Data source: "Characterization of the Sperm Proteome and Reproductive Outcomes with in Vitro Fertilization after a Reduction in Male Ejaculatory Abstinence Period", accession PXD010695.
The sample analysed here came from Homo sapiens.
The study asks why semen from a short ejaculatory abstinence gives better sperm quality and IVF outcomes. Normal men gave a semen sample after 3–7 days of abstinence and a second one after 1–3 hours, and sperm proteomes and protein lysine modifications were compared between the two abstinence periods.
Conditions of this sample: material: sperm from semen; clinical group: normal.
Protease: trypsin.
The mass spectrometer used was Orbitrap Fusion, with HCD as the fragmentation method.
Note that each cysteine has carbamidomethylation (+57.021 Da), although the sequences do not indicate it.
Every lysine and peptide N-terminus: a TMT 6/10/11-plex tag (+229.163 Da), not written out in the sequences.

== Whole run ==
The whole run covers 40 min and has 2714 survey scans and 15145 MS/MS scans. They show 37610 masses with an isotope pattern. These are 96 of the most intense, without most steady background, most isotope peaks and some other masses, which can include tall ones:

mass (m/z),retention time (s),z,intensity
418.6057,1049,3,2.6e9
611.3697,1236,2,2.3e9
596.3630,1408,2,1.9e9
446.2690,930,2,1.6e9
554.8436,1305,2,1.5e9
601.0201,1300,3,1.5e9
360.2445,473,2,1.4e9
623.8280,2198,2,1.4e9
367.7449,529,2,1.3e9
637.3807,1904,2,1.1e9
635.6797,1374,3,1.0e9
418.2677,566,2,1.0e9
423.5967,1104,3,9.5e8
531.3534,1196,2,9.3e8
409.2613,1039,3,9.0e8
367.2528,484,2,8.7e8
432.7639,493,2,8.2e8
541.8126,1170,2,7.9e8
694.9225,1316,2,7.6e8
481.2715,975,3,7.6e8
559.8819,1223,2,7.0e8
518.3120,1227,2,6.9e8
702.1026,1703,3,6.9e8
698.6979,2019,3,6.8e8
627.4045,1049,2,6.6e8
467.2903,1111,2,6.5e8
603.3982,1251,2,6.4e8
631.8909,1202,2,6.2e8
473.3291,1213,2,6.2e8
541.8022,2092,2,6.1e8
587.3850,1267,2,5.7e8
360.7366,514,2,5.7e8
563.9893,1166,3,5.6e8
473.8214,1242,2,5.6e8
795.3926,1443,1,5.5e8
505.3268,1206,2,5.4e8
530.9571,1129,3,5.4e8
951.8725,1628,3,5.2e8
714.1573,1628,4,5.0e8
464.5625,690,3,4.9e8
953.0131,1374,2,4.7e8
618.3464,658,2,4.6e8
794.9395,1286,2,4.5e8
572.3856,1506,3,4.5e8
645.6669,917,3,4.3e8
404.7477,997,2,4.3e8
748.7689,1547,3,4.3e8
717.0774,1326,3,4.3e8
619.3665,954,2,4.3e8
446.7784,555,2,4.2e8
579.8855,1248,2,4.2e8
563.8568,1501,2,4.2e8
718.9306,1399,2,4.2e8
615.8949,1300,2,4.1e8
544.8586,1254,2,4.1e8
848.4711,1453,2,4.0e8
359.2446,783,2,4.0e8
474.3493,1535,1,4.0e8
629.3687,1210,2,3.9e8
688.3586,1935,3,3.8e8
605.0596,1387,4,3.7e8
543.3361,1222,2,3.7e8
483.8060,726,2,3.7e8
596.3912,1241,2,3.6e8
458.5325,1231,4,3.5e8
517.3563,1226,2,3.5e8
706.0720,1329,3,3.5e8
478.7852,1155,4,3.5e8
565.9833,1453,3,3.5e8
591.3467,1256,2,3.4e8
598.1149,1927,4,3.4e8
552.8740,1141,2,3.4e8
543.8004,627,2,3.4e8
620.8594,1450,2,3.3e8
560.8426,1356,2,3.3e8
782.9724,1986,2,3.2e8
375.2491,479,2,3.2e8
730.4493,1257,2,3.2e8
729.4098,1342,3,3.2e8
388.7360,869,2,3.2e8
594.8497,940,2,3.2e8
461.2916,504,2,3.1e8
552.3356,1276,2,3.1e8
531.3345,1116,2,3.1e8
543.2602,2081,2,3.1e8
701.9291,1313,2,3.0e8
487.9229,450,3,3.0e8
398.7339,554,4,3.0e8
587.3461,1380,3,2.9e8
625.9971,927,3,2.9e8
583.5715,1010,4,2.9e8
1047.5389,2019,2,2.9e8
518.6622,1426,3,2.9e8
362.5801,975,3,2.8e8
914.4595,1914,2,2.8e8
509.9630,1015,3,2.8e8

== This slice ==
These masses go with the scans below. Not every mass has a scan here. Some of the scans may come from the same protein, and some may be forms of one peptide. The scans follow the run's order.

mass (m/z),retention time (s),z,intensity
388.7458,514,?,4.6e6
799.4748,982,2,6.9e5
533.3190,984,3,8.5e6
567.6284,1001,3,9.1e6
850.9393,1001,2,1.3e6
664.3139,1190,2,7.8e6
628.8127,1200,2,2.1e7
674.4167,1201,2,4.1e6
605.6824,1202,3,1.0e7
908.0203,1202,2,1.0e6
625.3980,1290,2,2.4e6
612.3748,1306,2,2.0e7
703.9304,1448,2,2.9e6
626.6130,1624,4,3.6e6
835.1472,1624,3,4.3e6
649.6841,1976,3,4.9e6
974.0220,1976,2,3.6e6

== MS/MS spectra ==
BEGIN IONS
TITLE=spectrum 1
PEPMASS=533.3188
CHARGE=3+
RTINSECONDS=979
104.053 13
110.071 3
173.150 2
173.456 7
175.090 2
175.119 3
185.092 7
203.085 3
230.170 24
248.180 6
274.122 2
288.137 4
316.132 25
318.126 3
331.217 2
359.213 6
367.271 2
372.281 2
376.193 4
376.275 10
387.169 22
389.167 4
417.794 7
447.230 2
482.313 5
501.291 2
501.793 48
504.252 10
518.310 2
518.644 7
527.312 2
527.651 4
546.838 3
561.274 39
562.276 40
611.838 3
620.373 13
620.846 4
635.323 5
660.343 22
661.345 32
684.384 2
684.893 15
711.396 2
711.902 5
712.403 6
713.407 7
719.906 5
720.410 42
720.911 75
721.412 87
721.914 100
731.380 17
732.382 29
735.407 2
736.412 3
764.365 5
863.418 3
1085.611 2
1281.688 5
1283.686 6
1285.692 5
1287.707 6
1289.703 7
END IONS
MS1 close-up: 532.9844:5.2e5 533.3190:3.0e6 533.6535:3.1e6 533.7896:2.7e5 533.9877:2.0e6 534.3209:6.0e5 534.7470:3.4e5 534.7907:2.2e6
Sequence: EFEETKK
Match confidence: very likely
Interpreted peaks:
ion	m/z
tag ion	230.170
a1	331.217
b1	359.213
y2++	367.271
y1	376.275
y3++	417.794
y4++	482.313
prec-H2O+++	527.312
prec-H2O+++ iso1	527.651
y5++	546.838
b6++	611.838
y6++	620.373
b3	635.323
b4	764.365

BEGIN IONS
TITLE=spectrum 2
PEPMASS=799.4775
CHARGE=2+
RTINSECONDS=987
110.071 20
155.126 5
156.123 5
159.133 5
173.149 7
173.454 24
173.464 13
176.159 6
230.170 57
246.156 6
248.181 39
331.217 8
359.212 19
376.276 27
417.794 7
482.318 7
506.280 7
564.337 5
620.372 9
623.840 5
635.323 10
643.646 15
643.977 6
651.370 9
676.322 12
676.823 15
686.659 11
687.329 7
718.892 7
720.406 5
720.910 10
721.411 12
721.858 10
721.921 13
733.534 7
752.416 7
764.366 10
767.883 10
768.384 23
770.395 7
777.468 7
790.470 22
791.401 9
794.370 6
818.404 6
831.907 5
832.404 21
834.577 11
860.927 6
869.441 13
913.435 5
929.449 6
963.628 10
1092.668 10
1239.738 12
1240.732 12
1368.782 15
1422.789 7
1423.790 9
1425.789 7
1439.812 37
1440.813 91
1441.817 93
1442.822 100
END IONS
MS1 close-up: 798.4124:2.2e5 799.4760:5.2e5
Same neutral mass as scan 1, in a different charge state and at about the same time. Shared peaks include scan 1's b1, b3, b4, y1, y4++ and y6++.
Sequence: EFEETKK
Match confidence: near certain
Interpreted peaks:
ion	m/z
tag ion	230.170
a1	331.217
b1	359.212
y1	376.276
y4++	482.318
b2	506.280
y6++	620.372
b3	635.323
y2	733.534
b4	764.366
prec-H2O++	790.470
y3	834.577
y4	963.628
y5	1092.668
y6	1239.738
y6 iso1	1240.732

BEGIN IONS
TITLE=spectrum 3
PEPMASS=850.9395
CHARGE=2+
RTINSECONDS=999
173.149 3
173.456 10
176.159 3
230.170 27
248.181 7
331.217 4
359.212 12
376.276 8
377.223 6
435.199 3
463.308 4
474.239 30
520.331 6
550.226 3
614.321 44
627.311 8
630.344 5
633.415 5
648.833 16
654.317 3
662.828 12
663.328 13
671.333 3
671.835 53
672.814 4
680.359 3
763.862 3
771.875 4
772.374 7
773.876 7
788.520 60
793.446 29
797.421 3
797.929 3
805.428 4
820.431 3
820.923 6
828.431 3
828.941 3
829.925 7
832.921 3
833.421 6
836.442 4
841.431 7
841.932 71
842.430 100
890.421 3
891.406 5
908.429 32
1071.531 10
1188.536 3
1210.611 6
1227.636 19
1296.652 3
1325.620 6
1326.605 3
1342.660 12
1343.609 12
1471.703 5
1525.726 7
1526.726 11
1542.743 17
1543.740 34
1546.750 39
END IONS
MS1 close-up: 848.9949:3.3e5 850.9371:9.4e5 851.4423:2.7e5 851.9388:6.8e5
Sequence: EN[Deamidated]RYDCLGSK
Match confidence: near certain
Interpreted peaks:
ion	m/z
tag ion	230.170
a1	331.217
b1	359.212
y1	376.276
N[Deamidated]RY internal	435.199
y2	463.308
b2	474.239
y3	520.331
N[Deamidated]RYD internal	550.226
y8++	614.321
b3	630.344
y4	633.415
y9-H2O++	662.828
y9-NH3++	663.328
y9++	671.835
y5	793.446
prec-H2O++	841.932
prec-NH3++	842.430
b5-H2O	890.421
b5-NH3	891.406
b5	908.429
y7	1071.531
y8-NH3	1210.611
y8	1227.636
y9	1342.660

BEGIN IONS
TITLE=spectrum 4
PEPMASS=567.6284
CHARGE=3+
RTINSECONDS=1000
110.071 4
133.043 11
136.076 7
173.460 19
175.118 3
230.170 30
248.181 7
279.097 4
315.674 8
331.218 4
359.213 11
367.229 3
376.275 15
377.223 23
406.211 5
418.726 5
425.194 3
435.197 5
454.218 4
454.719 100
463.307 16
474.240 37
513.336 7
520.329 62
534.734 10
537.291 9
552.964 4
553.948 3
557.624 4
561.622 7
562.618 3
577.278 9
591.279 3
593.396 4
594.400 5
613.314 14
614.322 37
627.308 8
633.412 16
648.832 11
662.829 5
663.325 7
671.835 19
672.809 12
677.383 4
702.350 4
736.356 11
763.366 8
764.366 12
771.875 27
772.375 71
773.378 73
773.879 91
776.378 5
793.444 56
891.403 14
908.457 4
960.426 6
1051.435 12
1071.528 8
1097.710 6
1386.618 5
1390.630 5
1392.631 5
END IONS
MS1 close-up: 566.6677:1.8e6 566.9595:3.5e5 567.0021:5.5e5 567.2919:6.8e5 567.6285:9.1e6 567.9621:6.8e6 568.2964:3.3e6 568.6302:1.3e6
Same neutral mass as scan 3, in a different charge state and at about the same time. Shared peaks include that scan's y1, y2, y3, y4, y5, y7, y8++ and y9++.
Sequence: EN[Deamidated]RYDCLGSK
Match confidence: near certain
Interpreted peaks:
ion	m/z
imm(C(cam))	133.043
imm(Y)	136.076
tag ion	230.170
YD internal	279.097
b3++	315.674
a1	331.218
b1	359.213
y1	376.275
N[Deamidated]RY internal	435.197
b5++	454.719
y2	463.307
b2	474.240
y3	520.329
b6++	534.734
prec-H2O+++	561.622
b7++	591.279
b3-NH3	613.314
y8++	614.322
y4	633.412
y9-H2O++	662.829
y9-NH3++	663.325
y9++	671.835
b4-NH3	776.378
y5	793.444
b5-NH3	891.403
b6-NH3	1051.435
y7	1071.528

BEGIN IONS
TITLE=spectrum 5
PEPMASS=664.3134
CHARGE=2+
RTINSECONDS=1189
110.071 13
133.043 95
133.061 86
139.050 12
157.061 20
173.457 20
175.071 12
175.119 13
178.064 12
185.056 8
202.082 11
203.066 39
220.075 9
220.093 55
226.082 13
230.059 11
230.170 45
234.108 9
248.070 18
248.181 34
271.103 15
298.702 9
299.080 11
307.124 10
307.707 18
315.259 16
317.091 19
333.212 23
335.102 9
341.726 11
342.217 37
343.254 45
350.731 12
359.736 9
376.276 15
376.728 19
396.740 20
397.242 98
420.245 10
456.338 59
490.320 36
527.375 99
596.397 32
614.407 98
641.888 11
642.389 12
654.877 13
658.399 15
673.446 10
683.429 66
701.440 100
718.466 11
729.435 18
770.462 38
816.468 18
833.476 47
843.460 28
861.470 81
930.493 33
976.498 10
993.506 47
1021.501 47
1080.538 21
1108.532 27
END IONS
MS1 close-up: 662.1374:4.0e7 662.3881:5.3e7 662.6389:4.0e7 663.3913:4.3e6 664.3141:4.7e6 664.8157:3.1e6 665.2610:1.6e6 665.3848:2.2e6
Sequence: ILASSCCSSN
Match confidence: near certain
Interpreted peaks:
ion	m/z
imm(C(cam))	133.043
y1	133.061
SS-H2O internal	157.061
SS internal	175.071
y2-H2O	202.082
y2-NH3	203.066
SC-CO internal	220.075
y2	220.093
SC-H2O internal	230.059
tag ion	230.170
SC internal	248.070
y3	307.124
a1	315.259
SSC-H2O internal	317.091
SSC internal	335.102
b1	343.254
b2	456.338
b3	527.375
b4-H2O	596.397
b4	614.407
a5	673.446
b5-H2O	683.429
b5	701.440
a6	833.476
b6-H2O	843.460
b6	861.470
a7	993.506
b7	1021.501
a8	1080.538
b8	1108.532

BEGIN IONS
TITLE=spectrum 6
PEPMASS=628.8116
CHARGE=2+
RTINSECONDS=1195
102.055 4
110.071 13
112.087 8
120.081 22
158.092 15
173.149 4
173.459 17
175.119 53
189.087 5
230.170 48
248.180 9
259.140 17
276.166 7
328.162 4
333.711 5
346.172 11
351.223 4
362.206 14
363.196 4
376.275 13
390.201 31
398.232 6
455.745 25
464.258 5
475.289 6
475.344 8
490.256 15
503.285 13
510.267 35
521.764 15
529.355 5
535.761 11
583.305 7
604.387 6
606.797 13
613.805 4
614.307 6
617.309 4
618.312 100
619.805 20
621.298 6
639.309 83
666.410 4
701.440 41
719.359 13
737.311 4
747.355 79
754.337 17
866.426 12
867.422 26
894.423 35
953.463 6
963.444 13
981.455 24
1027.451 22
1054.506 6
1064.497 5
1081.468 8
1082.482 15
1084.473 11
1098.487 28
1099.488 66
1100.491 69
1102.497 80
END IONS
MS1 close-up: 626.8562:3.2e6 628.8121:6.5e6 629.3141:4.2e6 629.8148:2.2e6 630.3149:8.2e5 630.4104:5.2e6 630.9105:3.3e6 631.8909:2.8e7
Sequence: CIDEFSTR
Match confidence: near certain
Interpreted peaks:
ion	m/z
imm(E)	102.055
imm(R-NH3)	112.087
imm(F)	120.081
y1-NH3	158.092
y1	175.119
ST internal	189.087
tag ion	230.170
y2-NH3	259.140
y2	276.166
y3-NH3	346.172
a1	362.206
y3	363.196
b1	390.201
a2	475.289
b2	503.285
y4	510.267
b3	618.312
prec-H2O++	619.805
y5-H2O	621.298
y5	639.309
a4	719.359
y6-NH3	737.311
b4	747.355
y6	754.337
a5	866.426
y7	867.422
b5	894.423
a6	953.463
b6-H2O	963.444
b6	981.455
b7-H2O	1064.497

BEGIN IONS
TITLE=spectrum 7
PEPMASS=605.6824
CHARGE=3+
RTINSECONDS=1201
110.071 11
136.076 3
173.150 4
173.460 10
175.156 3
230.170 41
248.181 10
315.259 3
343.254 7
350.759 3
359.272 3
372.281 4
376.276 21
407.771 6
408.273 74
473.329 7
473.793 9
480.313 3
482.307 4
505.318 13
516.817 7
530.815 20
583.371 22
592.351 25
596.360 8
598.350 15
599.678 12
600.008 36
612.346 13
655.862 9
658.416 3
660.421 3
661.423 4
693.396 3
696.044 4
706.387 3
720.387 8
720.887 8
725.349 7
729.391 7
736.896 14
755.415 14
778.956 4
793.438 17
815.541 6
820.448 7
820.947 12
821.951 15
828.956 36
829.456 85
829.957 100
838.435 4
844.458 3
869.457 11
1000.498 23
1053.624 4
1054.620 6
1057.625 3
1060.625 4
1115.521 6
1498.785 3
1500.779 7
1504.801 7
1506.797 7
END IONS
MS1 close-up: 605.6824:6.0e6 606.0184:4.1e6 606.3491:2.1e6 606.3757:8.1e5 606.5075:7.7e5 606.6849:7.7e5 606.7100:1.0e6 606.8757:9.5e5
Sequence: LKDMNYSEK
Match confidence: near certain
Interpreted peaks:
ion	m/z
imm(Y)	136.076
tag ion	230.170
a1	315.259
b1	343.254
b2++	350.759
y1	376.276
b3++	408.273
b4++	473.793
y2	505.318
b5++	530.815
y3	592.351
prec-H2O+++	599.678
prec-NH3+++	600.008
b6++	612.346
b7++	655.862
b8++	720.387
b8++ iso1	720.887
y8++	736.896
y4	755.415
b3	815.541
y5	869.457
y6	1000.498
b5	1060.625
y7	1115.521

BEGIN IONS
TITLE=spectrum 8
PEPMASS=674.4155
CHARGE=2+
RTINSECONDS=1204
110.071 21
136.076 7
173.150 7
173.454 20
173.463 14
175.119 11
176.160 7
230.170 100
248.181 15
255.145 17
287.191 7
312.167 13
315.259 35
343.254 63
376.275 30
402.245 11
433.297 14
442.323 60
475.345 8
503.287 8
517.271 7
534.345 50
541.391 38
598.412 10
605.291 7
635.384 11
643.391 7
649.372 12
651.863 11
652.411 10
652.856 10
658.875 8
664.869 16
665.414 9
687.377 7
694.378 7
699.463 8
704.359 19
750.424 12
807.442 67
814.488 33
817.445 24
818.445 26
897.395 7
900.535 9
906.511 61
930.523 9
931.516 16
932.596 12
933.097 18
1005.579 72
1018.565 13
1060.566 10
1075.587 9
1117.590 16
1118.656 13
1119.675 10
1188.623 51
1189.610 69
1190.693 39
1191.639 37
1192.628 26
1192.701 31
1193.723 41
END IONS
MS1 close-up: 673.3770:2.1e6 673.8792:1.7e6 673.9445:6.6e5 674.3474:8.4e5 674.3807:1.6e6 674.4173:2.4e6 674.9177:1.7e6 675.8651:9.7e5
Sequence: IVVGTDTGK
Match confidence: near certain
Interpreted peaks:
ion	m/z
tag ion	230.170
a1	315.259
b1	343.254
y1	376.275
y2	433.297
b2	442.323
y3	534.345
b3	541.391
b4	598.412
y4	649.372
prec-H2O++	665.414
b5	699.463
y5	750.424
y6	807.442
b6	814.488
y7	906.511
y8	1005.579
Further peaks fit a co-eluting peptide: GCGTVLLSGPR, charge 2, m/z 673.38; its peaks: y1 175.119, b4 605.291, b5 704.359, b6 817.445, b7 930.523

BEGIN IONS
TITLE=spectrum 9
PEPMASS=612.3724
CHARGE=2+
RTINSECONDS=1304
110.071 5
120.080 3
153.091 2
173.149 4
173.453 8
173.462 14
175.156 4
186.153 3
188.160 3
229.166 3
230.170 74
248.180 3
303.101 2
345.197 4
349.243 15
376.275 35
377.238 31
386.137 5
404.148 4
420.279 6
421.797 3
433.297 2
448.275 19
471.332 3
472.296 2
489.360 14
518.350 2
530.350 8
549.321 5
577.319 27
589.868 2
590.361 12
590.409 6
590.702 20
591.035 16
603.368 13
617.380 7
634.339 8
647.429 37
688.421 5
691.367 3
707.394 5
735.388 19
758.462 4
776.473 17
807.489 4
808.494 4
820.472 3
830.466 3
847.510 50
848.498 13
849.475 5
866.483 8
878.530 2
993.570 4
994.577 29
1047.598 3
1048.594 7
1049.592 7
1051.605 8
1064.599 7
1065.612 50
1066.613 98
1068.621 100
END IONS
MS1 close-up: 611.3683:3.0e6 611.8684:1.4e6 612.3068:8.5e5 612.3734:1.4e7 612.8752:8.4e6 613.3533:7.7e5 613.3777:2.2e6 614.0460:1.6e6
Sequence: FAEGTLK
Match confidence: near certain
Interpreted peaks:
ion	m/z
imm(F)	120.080
tag ion	230.170
a1	349.243
y1	376.275
b1	377.238
a2	420.279
b2	448.275
y2	489.360
a3	549.321
b3	577.319
y3	590.409
prec-H2O++	603.368
b4	634.339
y4	647.429
a5	707.394
b5	735.388
y5-H2O	758.462
y5	776.473
b6-H2O	830.466
y6	847.510

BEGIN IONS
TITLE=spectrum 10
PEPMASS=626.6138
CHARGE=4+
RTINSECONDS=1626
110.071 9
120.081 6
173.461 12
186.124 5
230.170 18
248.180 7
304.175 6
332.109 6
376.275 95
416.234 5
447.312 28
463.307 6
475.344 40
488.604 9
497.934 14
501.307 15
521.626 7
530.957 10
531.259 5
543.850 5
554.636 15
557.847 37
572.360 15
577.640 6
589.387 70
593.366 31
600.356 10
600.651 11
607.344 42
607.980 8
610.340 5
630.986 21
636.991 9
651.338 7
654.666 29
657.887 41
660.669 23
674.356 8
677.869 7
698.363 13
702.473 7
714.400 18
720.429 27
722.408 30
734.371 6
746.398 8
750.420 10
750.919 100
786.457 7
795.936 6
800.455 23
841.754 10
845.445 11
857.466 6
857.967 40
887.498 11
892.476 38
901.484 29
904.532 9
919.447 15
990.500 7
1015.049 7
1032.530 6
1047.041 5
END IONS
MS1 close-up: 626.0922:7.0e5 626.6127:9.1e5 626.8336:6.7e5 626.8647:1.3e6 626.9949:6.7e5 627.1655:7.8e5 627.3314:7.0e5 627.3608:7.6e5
Sequence: ADDKLIAEEGVDSLNVK
Match confidence: near certain
Interpreted peaks:
ion	m/z
tag ion	230.170
y1	376.275
b2	416.234
y2	475.344
b5++	501.307
b3	531.259
b6++	557.847
y3-NH3	572.360
y3	589.387
b7++	593.366
y10-NH3++	651.338
b8++	657.887
y4	702.473
b9++	722.408
b10++	750.919
b11++	800.455
b12++	857.967
y6-NH3	887.498
b13-H2O++	892.476
b13++	901.484
y6	904.532
b15++	1015.049

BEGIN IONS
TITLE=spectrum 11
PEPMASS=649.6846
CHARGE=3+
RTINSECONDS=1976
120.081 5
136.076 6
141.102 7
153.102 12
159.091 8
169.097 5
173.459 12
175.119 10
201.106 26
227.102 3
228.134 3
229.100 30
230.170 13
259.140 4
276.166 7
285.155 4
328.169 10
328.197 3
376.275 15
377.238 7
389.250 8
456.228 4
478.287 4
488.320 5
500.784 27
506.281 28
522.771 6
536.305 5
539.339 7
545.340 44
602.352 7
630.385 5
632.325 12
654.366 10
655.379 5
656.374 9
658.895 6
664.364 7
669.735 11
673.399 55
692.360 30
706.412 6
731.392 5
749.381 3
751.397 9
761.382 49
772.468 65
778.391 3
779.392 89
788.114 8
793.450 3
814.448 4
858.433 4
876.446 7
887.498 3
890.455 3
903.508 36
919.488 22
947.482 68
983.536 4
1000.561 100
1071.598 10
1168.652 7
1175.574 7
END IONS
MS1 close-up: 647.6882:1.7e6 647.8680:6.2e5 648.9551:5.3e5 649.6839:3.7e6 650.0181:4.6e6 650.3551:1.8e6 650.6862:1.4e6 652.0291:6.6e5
Sequence: FEWSPAPMVQGVITR
Match confidence: near certain
Interpreted peaks:
ion	m/z
imm(F)	120.081
PA-CO internal	141.102
imm(W)	159.091
PA internal	169.097
y1	175.119
PM-CO internal	201.106
VQ internal	228.134
PM internal	229.100
tag ion	230.170
y2-NH3	259.140
y2	276.166
VQG internal	285.155
PMV internal	328.169
y6-H2O++	328.197
b1	377.238
y3	389.250
PMVQ internal	456.228
a2	478.287
y4	488.320
y9++	500.784
b2	506.281
y10++	536.305
y5	545.340
y6-NH3	656.374
a3	664.364
y6	673.399
b3	692.360
a4	751.397
b4-H2O	761.382
y7	772.468
b4	779.392
b5-H2O	858.433
b5	876.446
y8	903.508
a6	919.488
b6	947.482
y9-NH3	983.536
y9	1000.561
y10	1071.598
y11	1168.652
b8	1175.574

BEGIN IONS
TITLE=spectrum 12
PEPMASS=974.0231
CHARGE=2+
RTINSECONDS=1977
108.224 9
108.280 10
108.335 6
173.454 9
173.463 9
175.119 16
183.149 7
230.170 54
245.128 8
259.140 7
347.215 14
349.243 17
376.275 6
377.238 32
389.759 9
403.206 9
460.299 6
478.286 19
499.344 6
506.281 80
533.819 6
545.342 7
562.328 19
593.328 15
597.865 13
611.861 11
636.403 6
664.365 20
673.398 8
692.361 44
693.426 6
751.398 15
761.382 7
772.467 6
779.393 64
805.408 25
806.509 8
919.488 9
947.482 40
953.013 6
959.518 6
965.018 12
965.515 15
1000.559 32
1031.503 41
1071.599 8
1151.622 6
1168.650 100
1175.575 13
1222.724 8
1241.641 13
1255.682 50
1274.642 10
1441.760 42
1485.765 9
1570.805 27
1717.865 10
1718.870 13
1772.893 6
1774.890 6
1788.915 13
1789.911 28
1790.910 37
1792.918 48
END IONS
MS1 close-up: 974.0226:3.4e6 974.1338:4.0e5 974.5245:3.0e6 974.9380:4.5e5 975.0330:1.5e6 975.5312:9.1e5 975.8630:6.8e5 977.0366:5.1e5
Same neutral mass as scan 11, at another charge and at about the same time. Recurring here: scan 11's b8, y1, y5, y6, y7, y9, y10 and y11.
Sequence: FEWSPAPMVQGVITR
Match confidence: near certain
Interpreted peaks:
ion	m/z
y1	175.119
tag ion	230.170
y2-NH3	259.140
a1	349.243
b1	377.238
a2	478.286
b2	506.281
y5	545.342
a3	664.365
y6	673.398
b3	692.361
a4	751.398
b4-H2O	761.382
y7	772.467
b4	779.393
a6	919.488
b6	947.482
prec-H2O++	965.018
prec-NH3++	965.515
y9	1000.559
y10	1071.599
y11-NH3	1151.622
y11	1168.650
b8	1175.575
y12	1255.682
b9	1274.642
y13	1441.760
y14	1570.805

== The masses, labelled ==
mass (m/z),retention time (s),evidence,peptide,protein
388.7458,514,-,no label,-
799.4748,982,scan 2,EFEETKK,CFAP57
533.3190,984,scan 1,EFEETKK,CFAP57
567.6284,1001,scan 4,EN[Deamidated]RYDCLGSK,ODF1
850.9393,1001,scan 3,EN[Deamidated]RYDCLGSK,ODF1
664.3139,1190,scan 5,ILASSCCSSN,ODF1
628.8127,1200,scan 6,CIDEFSTR,ODF1
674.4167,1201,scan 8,IVVGTDTGK,CFAP57
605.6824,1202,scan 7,LKDMNYSEK,CFAP57
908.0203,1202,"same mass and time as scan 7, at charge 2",LKDMNYSEK,CFAP57
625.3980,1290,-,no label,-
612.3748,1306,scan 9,FAEGTLK,CFAP57
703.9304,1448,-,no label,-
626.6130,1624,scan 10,ADDKLIAEEGVDSLNVK,LETM1
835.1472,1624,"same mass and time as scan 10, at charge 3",ADDKLIAEEGVDSLNVK,LETM1
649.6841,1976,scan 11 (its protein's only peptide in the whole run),FEWSPAPMVQGVITR,LY6L (rests on one peptide)
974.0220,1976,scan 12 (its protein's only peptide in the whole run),FEWSPAPMVQGVITR,LY6L (rests on one peptide)

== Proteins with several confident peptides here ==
- Scans 1, 2, 7, 8 and 9: 4 peptides of Cilia- and flagella-associated protein 57 (CFAP57, Q96MR6). These scans cover residues 182-188, 211-219, 721-729 and 855-861 of its 1250 residues.
- Scans 3, 4, 5 and 6: 3 peptides of Outer dense fiber protein 1 (ODF1, Q14990). These scans cover residues 27-34, 115-124 and 155-164 of its 250 residues.